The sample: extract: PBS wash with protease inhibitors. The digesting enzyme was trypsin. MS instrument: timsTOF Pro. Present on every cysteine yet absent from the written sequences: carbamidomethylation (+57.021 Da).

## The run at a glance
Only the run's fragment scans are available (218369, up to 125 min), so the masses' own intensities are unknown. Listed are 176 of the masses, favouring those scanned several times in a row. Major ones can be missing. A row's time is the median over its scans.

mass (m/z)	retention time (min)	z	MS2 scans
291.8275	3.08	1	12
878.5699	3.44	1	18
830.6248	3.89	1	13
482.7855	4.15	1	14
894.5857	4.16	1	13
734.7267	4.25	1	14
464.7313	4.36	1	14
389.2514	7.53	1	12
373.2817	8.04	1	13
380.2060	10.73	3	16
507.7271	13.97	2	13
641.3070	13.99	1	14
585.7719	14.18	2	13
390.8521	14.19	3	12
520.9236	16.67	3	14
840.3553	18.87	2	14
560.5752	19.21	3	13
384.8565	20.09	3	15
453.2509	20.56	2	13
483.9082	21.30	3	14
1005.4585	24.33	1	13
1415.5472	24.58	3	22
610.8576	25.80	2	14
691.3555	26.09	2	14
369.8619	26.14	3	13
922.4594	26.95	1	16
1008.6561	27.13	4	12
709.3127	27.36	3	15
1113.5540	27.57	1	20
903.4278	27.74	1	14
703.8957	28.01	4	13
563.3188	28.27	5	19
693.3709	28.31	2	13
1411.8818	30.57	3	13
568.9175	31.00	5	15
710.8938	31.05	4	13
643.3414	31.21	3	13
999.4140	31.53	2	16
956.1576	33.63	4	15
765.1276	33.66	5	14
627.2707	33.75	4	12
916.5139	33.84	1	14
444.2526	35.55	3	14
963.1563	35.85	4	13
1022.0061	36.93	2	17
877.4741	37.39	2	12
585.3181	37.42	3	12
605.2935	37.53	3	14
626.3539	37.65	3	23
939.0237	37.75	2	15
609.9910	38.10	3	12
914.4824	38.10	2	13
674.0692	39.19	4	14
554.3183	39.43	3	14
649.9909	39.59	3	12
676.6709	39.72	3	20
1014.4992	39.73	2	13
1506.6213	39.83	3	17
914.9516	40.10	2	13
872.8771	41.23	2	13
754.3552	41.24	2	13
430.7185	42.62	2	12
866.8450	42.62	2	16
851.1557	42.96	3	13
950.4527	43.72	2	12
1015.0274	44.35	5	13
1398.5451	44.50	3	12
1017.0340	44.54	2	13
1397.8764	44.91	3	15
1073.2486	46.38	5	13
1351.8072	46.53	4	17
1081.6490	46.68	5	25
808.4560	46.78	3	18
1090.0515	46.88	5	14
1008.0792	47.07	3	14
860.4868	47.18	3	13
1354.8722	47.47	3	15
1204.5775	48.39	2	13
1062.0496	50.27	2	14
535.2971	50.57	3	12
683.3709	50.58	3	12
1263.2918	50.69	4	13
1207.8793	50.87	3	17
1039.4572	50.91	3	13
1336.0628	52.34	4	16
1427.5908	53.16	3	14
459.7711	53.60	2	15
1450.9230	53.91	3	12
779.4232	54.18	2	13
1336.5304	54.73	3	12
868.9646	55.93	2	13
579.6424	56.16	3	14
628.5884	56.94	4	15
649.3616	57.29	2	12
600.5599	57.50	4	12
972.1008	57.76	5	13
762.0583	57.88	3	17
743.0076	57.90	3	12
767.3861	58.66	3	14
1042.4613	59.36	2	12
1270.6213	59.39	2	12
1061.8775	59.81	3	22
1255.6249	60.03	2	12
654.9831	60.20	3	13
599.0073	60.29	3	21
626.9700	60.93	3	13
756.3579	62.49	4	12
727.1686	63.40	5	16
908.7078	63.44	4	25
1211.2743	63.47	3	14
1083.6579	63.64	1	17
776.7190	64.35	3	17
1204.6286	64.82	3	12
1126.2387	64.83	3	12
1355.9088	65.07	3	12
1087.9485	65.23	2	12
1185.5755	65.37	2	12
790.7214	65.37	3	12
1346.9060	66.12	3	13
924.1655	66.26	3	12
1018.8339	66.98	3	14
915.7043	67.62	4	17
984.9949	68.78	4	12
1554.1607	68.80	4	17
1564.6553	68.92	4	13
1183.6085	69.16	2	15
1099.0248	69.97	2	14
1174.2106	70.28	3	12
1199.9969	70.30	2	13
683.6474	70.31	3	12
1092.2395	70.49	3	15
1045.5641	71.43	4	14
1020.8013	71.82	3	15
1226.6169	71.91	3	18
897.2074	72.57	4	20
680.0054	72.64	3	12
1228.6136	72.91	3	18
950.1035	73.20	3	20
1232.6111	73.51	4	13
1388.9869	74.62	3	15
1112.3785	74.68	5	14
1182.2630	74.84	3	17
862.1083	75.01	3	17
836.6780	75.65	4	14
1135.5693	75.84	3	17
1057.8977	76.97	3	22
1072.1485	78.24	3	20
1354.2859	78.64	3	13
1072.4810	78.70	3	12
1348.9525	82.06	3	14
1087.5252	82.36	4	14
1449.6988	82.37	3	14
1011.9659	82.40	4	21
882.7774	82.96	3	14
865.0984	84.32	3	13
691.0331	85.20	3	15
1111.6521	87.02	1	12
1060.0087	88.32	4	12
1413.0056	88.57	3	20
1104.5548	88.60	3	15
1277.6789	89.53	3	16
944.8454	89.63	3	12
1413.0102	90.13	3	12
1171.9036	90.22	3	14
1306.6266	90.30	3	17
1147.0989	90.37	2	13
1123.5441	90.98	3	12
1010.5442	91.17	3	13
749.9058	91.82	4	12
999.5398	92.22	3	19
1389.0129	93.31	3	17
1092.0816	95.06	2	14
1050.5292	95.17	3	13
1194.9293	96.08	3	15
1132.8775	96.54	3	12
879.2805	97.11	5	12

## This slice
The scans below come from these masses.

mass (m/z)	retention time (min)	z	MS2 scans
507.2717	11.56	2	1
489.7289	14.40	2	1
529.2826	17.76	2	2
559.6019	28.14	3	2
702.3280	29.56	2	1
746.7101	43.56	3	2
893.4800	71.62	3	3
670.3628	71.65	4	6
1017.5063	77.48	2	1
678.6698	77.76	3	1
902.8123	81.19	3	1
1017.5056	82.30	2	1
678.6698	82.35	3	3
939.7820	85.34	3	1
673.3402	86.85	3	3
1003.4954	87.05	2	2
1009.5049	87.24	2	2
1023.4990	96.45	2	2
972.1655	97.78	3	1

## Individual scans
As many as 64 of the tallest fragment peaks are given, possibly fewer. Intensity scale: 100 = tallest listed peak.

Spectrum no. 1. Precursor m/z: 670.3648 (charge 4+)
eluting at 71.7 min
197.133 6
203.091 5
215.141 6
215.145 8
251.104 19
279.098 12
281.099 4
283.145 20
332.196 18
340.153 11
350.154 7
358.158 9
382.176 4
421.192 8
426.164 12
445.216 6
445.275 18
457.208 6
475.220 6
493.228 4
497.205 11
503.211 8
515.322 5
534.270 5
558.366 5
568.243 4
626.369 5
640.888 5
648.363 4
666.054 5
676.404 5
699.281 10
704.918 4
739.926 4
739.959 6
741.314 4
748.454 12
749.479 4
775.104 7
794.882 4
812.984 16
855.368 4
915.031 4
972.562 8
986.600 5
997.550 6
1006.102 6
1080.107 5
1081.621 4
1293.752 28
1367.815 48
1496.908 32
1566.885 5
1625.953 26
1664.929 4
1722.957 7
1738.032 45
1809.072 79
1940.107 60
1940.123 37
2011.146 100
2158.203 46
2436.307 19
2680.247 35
Ion assignments: y4 332.196, y5 +L 445.275, y6 +I 558.366, y10 986.600, y13 +PQR 1367.815, y14 2+ +K 748.454, y15 2+ +E 812.984, y16 +L 1738.032, y17 +A 1809.072, y18 +M 1940.123, y19 +A 2011.146, y20 +F 2158.203, y22 +DY 2436.307, b3 +ELD 358.158, y14-NH3 2+ 739.959, y19-NH3 2+ 997.550, b3-H2O 340.153, b4-H2O 503.211, a2 215.141, int. DY-CO 251.104, int. DY 279.098, int. FAM 350.154, int. YFA 382.176, int. FAMA 421.192, int. DYF 426.164, int. DYFA 497.205
Match: ELDYFAMALEKPQRPFLAILGGAK 99%

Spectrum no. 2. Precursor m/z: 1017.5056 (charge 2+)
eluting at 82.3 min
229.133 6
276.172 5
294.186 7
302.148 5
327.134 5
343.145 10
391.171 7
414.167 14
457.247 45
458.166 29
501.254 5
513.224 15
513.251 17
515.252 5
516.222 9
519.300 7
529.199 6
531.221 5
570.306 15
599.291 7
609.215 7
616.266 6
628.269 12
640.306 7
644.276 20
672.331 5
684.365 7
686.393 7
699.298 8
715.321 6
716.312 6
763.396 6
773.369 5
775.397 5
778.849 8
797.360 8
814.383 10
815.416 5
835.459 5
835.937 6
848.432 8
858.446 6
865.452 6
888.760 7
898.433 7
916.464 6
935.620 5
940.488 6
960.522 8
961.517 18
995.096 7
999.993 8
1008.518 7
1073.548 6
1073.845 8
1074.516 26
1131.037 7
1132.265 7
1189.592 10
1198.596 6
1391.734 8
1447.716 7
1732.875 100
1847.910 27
Ion assignments: y2 +FK 294.186, y3 +Y 457.247, y7 960.522, y14 1732.875, y15 +D 1847.910, b5 513.224, b6 +M 644.276, b7 +A 715.321, b8 +V 814.383, b10 +M(+15.99)L 1074.516, y2-H2O 276.172, y14-NH3 2+ 858.446, b8-NH3 797.360, p-H2O 2+ 1008.518, int. DPN 327.134, int. PNM 343.145, int. PNMAV 513.251
Match: SVDPNMAVM(+15.99)LLNYLYFK 99%

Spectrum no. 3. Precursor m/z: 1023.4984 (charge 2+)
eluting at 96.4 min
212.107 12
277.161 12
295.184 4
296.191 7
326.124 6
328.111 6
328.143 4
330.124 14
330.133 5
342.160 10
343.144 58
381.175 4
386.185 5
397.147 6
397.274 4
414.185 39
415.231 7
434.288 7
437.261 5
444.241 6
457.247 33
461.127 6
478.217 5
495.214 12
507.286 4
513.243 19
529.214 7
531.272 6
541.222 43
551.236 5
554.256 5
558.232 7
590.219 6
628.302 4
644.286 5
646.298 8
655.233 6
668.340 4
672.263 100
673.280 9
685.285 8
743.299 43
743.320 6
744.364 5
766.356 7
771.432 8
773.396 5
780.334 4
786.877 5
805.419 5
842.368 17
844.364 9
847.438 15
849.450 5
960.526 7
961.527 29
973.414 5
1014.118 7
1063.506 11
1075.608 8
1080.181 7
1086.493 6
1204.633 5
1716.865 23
Against scan 2, this peptide measures about 11.99 Da heavier. Recurring here: scan 2's y3 and y7. Shifted by that mass: that scan's b10 to 1086.493.
Ion assignments: y3 +YFK 457.247, y6 +NYL 847.438, y7 +L 960.526, y9 +ML 1204.633, y14 1716.865, b3 +(+27.99)-SVD 330.133, b5 +PN 541.222, b6 +M 672.263, b7 +A 743.299, b8 +V 842.368, b9 +M 973.414, b10 +L 1086.493, b6-NH3 655.233, int. PNM 343.144, int. NYLY 554.256, int. PNMAVM 644.286
Match: (+27.99)-SVDPNMAVMLLNYLYFK 90%

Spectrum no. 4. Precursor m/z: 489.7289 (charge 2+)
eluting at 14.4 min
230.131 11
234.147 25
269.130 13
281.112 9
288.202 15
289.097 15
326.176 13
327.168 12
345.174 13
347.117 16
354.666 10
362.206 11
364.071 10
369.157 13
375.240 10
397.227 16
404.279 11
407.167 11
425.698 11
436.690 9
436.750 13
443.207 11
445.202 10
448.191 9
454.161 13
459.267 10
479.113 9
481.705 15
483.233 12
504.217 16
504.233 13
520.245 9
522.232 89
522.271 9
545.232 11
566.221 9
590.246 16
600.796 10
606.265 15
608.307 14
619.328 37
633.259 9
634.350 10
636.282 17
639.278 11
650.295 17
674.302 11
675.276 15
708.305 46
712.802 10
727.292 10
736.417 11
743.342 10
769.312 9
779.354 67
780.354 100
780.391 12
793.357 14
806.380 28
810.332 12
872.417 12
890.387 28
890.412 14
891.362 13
Ion assignments: y2 +SK 234.147, y3 +Q 362.206, y4 +C 522.232, y5 +W 708.305, y5 2+ 354.666, y6 +A 779.354, y3-NH3 345.174, y4-H2O 504.217, y7-NH3 890.387, y7-H2O 2+ 445.202, b6-H2O 727.292
Match: AQAWCQSK 98%

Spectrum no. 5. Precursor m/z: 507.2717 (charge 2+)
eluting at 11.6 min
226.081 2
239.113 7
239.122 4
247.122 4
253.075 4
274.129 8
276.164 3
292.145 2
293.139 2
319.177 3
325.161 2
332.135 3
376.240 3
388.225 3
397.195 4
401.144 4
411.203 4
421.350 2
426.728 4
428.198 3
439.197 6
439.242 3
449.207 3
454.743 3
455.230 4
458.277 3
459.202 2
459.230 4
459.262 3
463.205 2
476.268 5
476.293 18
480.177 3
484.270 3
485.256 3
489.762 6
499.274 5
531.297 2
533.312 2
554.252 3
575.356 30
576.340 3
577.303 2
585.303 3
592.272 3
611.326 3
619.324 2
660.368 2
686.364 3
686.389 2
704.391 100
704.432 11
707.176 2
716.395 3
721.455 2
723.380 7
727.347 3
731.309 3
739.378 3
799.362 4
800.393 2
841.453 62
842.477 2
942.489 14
Ion assignments: y2 +TR 276.164, y5 +VTV 575.356, y6 +E 704.391, y7 +H 841.453, y8 +T 942.489, b4 439.197, y4-H2O 458.277, y4-NH3 459.262, y6-H2O 686.389, b3-H2O 292.145, int. TH 239.113
Match: ATHEVTVTR 75%

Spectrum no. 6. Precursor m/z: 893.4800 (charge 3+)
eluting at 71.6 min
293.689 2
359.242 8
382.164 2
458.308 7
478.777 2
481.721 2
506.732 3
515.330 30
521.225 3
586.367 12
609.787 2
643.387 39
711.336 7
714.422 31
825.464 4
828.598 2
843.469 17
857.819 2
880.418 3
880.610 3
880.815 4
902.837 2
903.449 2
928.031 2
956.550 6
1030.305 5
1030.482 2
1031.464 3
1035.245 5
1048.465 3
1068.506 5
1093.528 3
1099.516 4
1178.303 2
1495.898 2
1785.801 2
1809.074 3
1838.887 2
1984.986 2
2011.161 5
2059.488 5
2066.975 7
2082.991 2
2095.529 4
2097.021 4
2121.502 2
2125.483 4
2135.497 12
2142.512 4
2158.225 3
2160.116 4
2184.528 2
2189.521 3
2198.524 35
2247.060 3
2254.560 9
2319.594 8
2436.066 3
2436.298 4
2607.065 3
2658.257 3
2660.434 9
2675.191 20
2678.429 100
The same neutral mass as scan 1, in a different charge state and at about the same time. Shared peaks include scan 1's y17, y19, y20 and y22.
Ion assignments: y14 1495.898, y17 +ALE 1809.074, y19 +AM 2011.161, y20 +F 2158.225, y22 +DY 2436.298, b4 521.225, p 2678.429
Match: ELDYFAMALEKPQRPFLAILGGAK 60%

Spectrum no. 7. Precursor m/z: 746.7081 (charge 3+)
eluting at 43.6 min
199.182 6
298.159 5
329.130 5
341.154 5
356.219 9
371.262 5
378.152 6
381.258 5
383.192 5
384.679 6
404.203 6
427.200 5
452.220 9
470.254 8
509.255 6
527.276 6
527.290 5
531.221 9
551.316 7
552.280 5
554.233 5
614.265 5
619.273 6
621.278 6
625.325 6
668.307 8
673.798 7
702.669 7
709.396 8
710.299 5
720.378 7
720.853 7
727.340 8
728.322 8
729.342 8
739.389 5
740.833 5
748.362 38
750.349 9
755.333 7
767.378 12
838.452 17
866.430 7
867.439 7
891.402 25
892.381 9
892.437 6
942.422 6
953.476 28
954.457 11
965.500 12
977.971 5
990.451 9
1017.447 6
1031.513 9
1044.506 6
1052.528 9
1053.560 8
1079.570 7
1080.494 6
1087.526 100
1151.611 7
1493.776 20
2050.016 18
Ion assignments: y3 +HWK 470.254, y6 +YEE 891.402, y7 +V 990.451, y8 +P 1087.526, b8 838.452, b9 +D 953.476, b10 +V 1052.528, b11 +V 1151.611, b7-NH3 720.378, b14-NH3 1493.776
Match: SVVLNSHTDVVPVYEEHWK 90%

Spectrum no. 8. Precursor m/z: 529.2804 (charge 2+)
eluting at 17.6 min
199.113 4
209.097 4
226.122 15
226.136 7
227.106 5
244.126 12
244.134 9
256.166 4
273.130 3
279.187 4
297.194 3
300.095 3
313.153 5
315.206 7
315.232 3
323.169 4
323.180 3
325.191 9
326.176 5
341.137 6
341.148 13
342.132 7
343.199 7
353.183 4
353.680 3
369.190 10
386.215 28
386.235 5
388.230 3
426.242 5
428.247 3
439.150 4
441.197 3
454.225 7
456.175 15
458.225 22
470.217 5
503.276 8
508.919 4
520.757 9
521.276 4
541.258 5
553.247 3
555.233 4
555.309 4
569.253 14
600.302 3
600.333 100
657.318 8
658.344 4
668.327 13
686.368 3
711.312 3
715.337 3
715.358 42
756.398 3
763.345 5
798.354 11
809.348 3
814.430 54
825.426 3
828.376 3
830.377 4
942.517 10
Ion assignments: y4 503.276, y5 +P 600.333, y6 +D 715.358, y7 +V 814.430, y8 +K 942.517, b2 +DK 244.126, b3 +V 343.199, b4 +D 458.225, b7 +PEN 798.354, b2-H2O 226.122, b2-NH3 227.106, b3-H2O 325.191, b3-NH3 326.176, b4-NH3 441.197, a3 315.206, p-NH3 2+ 520.757, int. PENI 454.225
Match: DKVDPENIK 99%

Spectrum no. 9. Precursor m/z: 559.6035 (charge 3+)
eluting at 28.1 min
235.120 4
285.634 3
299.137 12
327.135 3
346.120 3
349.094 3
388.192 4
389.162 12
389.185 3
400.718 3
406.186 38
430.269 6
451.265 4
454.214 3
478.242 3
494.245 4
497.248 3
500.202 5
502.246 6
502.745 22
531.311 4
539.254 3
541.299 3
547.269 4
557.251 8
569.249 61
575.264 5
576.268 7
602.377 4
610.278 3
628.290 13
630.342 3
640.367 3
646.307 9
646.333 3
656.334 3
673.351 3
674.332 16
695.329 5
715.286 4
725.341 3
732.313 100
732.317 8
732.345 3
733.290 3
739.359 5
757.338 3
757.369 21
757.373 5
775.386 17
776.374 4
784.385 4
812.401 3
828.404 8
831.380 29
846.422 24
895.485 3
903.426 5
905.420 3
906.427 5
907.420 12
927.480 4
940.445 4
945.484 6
Ion assignments: y3 +CAR 406.186, y4 +Y 569.249, y5 +Y 732.313, y6 +V 831.380, y8 2+ +TA 502.246, b4 430.269, b6 +ED 674.332, b7 +T 775.386, b7 2+ 388.192, b8 +A 846.422, b9 +V 945.484, y3-NH3 389.162, y5-NH3 715.286, b5-H2O 541.299, b6-H2O 656.334, b7-H2O 757.373, b8-H2O 828.404, b9-H2O 927.480, int. YY-CO 299.137, int. YY 327.135
Match: SLKTEDTAVYYCAR 99%

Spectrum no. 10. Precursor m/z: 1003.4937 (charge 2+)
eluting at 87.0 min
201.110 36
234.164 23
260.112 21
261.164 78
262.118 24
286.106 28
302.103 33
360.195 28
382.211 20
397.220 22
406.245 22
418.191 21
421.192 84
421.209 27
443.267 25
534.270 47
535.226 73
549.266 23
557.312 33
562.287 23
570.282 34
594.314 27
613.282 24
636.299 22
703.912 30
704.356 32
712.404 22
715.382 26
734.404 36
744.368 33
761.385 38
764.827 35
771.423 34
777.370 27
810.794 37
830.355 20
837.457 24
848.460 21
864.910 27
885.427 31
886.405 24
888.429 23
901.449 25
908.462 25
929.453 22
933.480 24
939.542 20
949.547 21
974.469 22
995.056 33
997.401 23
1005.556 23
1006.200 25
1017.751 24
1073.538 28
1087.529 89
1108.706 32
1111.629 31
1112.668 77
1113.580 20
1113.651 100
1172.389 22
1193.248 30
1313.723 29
Ion assignments: y4 570.282, y8 1087.529, b2 +IF 261.164, b3 +C 421.192, b4 +L 534.270, y14-NH3 2+ 864.910, b6-NH3 744.368, b8-H2O 901.449
Match: IFCLNLSAPFICEFFK 90%

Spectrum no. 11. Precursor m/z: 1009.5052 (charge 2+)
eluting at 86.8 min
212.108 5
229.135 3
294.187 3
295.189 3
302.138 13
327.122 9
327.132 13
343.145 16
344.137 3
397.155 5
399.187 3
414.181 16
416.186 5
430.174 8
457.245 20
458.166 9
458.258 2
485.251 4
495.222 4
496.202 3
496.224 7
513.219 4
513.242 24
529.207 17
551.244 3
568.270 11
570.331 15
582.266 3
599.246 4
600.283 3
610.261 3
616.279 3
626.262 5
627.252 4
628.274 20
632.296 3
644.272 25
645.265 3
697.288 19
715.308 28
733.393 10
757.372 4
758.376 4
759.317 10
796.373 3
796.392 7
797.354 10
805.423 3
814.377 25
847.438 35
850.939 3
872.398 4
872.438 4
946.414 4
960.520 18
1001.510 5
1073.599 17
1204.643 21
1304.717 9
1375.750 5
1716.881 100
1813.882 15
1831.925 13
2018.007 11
Relative to scan 2, the neutral mass is about 16.00 Da lighter. Shared peaks include scan 2's b6, b7, b8, y3 and y7. Moved by the same mass: scan 2's y14 to 1716.881, y15 to 1831.925.
Ion assignments: y3 +YFK 457.245, y4 +L 570.331, y5 +Y 733.393, y6 +N 847.438, y7 +L 960.520, y8 +L 1073.599, y9 +M 1204.643, y14 1716.881, y15 +D 1831.925, b3 +SVD 302.138, b4 +P 399.187, b6 +NM 644.272, b7 +A 715.308, b8 +V 814.377, b5-H2O 495.222, b5-NH3 496.202, b6-H2O 626.262, b6-NH3 627.252, b8-H2O 796.373, b8-NH3 797.354, a6 616.279, p 2018.007, int. DPN 327.132, int. PNM 343.145, int. PNMA 414.181
Match: SVDPNMAVMLLNYLYFK 99%

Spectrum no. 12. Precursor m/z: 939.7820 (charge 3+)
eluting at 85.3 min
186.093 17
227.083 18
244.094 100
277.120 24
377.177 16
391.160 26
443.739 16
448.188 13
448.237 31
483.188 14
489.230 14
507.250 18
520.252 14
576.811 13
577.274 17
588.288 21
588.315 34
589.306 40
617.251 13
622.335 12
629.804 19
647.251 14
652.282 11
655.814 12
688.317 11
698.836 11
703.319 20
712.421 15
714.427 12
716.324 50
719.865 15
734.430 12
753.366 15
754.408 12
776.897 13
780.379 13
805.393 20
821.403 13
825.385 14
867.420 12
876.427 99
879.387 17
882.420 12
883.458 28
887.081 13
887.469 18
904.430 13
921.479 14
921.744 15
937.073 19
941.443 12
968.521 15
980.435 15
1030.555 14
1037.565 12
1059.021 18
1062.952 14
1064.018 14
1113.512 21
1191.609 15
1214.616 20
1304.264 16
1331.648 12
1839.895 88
Ion assignments: y4 448.237, y5 +E 577.274, y7 +DI 805.393, y8 +A 876.427, y14 2+ 821.403, y16 +PT 1839.895, b2 +DQ 244.094, b3 +F 391.160, b5 +PE 617.251, b6 +V 716.324, b7 +Y 879.387, int. PEVY 489.230
Match: DQFPEVYVPTVFENYIADIEVDSK 90%

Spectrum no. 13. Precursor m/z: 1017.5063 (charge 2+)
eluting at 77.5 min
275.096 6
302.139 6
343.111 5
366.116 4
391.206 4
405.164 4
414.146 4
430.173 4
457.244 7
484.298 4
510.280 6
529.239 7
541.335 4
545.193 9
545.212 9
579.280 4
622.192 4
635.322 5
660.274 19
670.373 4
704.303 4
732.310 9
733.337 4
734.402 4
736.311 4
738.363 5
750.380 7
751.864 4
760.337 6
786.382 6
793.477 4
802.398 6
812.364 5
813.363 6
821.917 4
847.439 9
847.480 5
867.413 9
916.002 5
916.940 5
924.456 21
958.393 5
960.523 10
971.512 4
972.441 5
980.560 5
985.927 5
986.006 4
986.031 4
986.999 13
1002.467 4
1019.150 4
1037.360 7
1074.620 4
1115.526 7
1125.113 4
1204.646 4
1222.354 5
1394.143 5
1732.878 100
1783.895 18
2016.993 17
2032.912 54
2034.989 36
The same precursor as scan 2, but 5 min earlier. A modification may sit on another residue here, which would move the fragments between the two sites. Recurring here: scan 2's y3, y7 and y14.
Ion assignments: y3 +YFK 457.244, y6 +NYL 847.439, y7 +L 960.523, y9 +ML 1204.646, y14 1732.878, y15 2+ +D 924.456, b3 +SVD 302.139, b6 +PNM(+15.99) 660.274, b8-H2O 812.364, int. PNM(+15.99)A 430.173
Match: SVDPNM(+15.99)AVMLLNYLYFK 90%

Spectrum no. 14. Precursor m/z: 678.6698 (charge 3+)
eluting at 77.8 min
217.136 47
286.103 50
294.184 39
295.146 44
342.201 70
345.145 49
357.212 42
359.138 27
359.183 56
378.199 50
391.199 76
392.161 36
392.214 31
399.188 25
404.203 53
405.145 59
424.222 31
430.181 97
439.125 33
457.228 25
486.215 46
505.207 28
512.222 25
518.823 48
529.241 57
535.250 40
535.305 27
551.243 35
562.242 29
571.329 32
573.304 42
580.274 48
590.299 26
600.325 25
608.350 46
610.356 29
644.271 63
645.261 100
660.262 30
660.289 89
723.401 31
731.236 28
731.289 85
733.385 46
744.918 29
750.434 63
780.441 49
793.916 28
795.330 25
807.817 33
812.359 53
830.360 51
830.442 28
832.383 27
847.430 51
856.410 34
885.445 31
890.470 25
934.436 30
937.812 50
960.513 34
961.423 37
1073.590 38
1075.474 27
The same neutral mass as scan 13, at another charge and at about the same time. Shared peaks include scan 13's b6, y6 and y7.
Ion assignments: y2 +FK 294.184, y5 +YLY 733.385, y6 +N 847.430, y6 2+ 424.222, y7 +L 960.513, y8 +L 1073.590, b4 399.188, b6 +NM(+15.99) 660.262, b7 +A 731.289, b8 +V 830.360, b9 +M 961.423, b8-H2O 812.359
Match: SVDPNM(+15.99)AVMLLNYLYFK 99%

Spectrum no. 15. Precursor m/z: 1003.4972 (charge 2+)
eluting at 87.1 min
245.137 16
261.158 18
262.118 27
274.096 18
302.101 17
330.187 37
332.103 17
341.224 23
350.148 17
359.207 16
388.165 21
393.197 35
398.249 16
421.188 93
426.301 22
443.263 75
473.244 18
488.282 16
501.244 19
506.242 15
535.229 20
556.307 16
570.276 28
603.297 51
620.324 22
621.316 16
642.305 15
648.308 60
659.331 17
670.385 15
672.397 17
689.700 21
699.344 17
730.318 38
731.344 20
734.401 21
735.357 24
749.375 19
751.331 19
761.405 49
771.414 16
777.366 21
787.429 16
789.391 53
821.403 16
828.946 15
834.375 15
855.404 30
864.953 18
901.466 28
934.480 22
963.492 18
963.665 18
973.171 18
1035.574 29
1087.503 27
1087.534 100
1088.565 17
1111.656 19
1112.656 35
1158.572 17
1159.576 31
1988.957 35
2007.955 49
The same precursor as scan 10 and at about the same time. Shared peaks include that scan's b2, b3 and y8.
Ion assignments: y5 730.318, y8 +PFI 1087.534, y9 +A 1158.572, b2 +IF 261.158, b3 +C 421.188, b5 +LN 648.308, b6 +L 761.405, b8-H2O 901.466, a3 393.197, int. CLN 388.165, int. CLNL 501.244, int. FCLN 535.229
Match: IFCLNLSAPFICEFFK 90%

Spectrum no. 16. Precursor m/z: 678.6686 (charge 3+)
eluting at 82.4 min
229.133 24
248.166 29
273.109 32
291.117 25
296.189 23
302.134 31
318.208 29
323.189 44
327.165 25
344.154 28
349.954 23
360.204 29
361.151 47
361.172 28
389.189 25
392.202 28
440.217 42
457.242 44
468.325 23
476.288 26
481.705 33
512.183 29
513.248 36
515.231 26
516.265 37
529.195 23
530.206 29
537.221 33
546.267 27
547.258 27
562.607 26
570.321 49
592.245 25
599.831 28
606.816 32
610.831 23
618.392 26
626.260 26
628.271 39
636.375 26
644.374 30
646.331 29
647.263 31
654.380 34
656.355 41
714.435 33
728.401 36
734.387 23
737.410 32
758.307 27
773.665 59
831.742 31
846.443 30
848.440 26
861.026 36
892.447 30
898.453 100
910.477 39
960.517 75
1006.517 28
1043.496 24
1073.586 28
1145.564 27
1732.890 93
The same neutral mass as scan 2, at another charge and at about the same time. Recurring here: that scan's y3, y7 and y14.
Ion assignments: y3 +YFK 457.242, y4 +L 570.321, y7 +LNY 960.517, y8 +L 1073.586, y9 2+ +M(+15.99) 610.831, y14 1732.890, b3 +SVD 302.134, y3-NH3 440.217, b6-H2O 626.260
Match: SVDPNMAVM(+15.99)LLNYLYFK 85%

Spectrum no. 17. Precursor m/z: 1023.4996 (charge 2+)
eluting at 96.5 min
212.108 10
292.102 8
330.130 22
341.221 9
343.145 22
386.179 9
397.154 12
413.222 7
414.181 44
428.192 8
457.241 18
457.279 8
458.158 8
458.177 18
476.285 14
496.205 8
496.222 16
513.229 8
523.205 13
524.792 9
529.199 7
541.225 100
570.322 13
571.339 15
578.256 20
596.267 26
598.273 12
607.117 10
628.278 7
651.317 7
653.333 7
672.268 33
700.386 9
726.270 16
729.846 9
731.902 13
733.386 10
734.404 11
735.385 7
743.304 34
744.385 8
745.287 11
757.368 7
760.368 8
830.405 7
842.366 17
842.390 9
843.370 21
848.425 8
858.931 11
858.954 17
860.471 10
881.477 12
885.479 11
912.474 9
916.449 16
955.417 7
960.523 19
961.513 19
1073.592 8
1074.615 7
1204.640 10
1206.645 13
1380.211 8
The same precursor as scan 3 and at about the same time. The peaks in common include scan 3's b3, b5, b6, b7, b8, y3, y7 and y9.
Ion assignments: y3 +YFK 457.241, y4 +L 570.322, y5 +Y 733.386, y7 +LN 960.523, y8 +L 1073.592, y9 +M 1204.640, y14 2+ 858.954, y15 2+ +D 916.449, b3 +(+27.99)-SVD 330.130, b5 +PN 541.225, b6 +M 672.268, b7 +A 743.304, b8 +V 842.366, y6-NH3 830.405, b5-H2O 523.205, b7-NH3 726.270, b9-H2O 955.417, a5 513.229, int. PNM 343.145, int. PNMA 414.181
Match: (+27.99)-SVDPNMAVMLLNYLYFK 90%

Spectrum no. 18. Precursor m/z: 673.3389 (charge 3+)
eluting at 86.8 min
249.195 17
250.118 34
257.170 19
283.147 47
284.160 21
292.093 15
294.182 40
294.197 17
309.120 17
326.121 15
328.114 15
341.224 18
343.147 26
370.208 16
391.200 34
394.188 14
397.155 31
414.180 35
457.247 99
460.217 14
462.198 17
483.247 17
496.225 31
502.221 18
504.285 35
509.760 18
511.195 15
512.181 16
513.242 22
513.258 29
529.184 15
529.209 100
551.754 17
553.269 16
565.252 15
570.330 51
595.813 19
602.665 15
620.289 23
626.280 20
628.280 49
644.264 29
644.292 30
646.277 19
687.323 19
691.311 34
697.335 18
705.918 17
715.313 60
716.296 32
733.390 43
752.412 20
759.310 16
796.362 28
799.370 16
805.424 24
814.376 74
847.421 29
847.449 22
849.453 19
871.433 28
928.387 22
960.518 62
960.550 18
Same neutral mass as scan 11, at another charge and at about the same time. The peaks in common include that scan's b6, b7, b8, y3, y4, y5, y6 and y7.
Ion assignments: y2 +FK 294.182, y3 +Y 457.247, y4 +L 570.330, y5 +Y 733.390, y6 +N 847.449, y7 +L 960.518, b6 644.264, b7 +A 715.313, b8 +V 814.376, b8-H2O 796.362, b9-NH3 928.387, int. LNY 391.200, int. PNMA 414.180, int. LLNY 504.285, int. PNMAVM 644.292
Match: SVDPNMAVMLLNYLYFK 99%

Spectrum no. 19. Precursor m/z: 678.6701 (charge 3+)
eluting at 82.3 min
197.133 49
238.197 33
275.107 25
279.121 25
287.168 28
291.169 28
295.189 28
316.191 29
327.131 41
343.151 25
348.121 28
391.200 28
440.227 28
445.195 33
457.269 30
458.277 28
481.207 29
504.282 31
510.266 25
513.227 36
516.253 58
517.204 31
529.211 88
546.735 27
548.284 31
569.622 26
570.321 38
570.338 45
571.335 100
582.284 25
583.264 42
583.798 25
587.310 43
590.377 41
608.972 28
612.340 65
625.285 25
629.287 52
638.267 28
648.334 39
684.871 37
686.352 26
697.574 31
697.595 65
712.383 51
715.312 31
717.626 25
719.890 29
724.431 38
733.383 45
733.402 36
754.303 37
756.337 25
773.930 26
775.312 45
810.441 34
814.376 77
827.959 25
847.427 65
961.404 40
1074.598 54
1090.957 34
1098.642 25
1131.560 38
The same precursor as scan 14, but 5 min later. A modification may sit on another residue here, which would move the fragments between the two sites. The peaks in common include that scan's b9, y5 and y6.
Ion assignments: y4 570.321, y5 +Y 733.383, y6 +N 847.427, b5 513.227, b7 +MA 715.312, b8 +V 814.376, b9 +M(+15.99) 961.404
Match: SVDPNMAVM(+15.99)LLNYLYFK 90%

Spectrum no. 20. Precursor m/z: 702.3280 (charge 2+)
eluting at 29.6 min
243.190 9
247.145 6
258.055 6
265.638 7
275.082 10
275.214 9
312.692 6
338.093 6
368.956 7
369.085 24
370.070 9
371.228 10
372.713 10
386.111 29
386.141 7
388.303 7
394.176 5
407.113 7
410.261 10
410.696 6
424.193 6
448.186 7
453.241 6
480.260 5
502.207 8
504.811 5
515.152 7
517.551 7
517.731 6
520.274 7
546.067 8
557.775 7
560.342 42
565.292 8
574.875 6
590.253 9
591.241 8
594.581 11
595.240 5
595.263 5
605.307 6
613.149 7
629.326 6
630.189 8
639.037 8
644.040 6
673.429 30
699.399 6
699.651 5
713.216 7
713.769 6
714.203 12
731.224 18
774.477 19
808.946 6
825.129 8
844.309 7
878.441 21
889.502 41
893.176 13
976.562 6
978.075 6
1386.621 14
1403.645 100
Ion assignments: y5 560.342, y6 +I 673.429, y7 +T 774.477, y8 +D 889.502, y10 2+ +Q(-17.03)E 565.292, b2 +CN 275.082, b3 +Q(-17.03) 386.111, b4 +E 515.152, b5 +D 630.189, b6 +T 731.224, b7 +I 844.309, b2-NH3 258.055, b3-NH3 369.085, b5-NH3 613.149, b6-H2O 713.216, b6-NH3 714.203, p 1403.645
Match: CNQ(-17.03)EDTIGDLKK 75%

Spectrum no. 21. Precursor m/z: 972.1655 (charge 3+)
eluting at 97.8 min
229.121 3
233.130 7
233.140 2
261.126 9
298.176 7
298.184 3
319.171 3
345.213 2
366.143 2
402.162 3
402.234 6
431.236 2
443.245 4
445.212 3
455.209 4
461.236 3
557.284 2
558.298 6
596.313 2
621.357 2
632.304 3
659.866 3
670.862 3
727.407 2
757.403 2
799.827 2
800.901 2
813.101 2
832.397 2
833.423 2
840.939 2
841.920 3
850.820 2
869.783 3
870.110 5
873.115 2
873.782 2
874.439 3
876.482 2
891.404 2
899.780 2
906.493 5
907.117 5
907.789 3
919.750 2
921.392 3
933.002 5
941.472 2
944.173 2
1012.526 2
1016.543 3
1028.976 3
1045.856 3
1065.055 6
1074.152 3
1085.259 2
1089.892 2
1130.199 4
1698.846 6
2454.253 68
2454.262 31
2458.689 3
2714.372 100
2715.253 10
Ion assignments: y3 +PTK 345.213, y4 +G 402.234, y10 1016.543, y16 2+ 840.939, y17 2+ +A 876.482, y20 2+ +ETF 1065.055, y23 +PDL 2454.262, y24 3+ +Y 873.115, y25 +P 2714.372, b3 +SLP 298.176, b4 +Y 461.236, b5 +P 558.298
Match: SLPYPDLETFAIDLSHVLAMIADGPTK 90%

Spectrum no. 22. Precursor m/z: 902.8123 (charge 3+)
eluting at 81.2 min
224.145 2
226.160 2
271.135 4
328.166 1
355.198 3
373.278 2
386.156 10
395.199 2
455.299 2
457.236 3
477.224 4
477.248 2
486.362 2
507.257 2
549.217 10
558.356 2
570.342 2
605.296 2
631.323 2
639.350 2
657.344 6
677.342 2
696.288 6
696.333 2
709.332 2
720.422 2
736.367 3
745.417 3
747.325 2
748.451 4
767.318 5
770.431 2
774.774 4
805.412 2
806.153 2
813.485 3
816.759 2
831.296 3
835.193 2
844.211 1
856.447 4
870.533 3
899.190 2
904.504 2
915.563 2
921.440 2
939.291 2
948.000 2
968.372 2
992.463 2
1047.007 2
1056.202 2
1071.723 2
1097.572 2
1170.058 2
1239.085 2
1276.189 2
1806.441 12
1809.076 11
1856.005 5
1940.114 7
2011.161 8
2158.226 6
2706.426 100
Ion assignments: y6 558.356, y14 2+ 748.451, y17 +ALE 1809.076, y18 +M 1940.114, y19 +A 2011.161, y20 +F 2158.226, b3 +(+27.99)-ELD 386.156, b4 +Y 549.217, b5 +F 696.288, b6 +A 767.318, p 2706.426, int. EKP 355.198
Match: (+27.99)-ELDYFAMALEKPQRPFLAILGGAK 40%

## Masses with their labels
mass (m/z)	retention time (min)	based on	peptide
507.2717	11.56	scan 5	ATHEVTVTR (uncertain)
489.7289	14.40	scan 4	AQAWCQSK
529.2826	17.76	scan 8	DKVDPENIK
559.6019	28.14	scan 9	SLKTEDTAVYYCAR
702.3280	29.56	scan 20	CNQ(-17.03)EDTIGDLKK (uncertain)
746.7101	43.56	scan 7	SVVLNSHTDVVPVYEEHWK
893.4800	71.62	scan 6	ELDYFAMALEKPQRPFLAILGGAK (uncertain)
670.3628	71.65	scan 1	ELDYFAMALEKPQRPFLAILGGAK
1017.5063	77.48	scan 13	SVDPNM(+15.99)AVMLLNYLYFK
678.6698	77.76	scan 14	SVDPNM(+15.99)AVMLLNYLYFK
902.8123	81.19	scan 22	(+27.99)-ELDYFAMALEKPQRPFLAILGGAK (only a guess)
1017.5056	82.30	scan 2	SVDPNMAVM(+15.99)LLNYLYFK
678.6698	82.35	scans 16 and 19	SVDPNMAVM(+15.99)LLNYLYFK
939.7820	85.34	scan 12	DQFPEVYVPTVFENYIADIEVDSK
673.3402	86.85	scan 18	SVDPNMAVMLLNYLYFK
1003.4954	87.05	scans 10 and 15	IFCLNLSAPFICEFFK
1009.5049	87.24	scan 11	SVDPNMAVMLLNYLYFK
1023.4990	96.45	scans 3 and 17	(+27.99)-SVDPNMAVMLLNYLYFK
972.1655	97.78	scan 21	SLPYPDLETFAIDLSHVLAMIADGPTK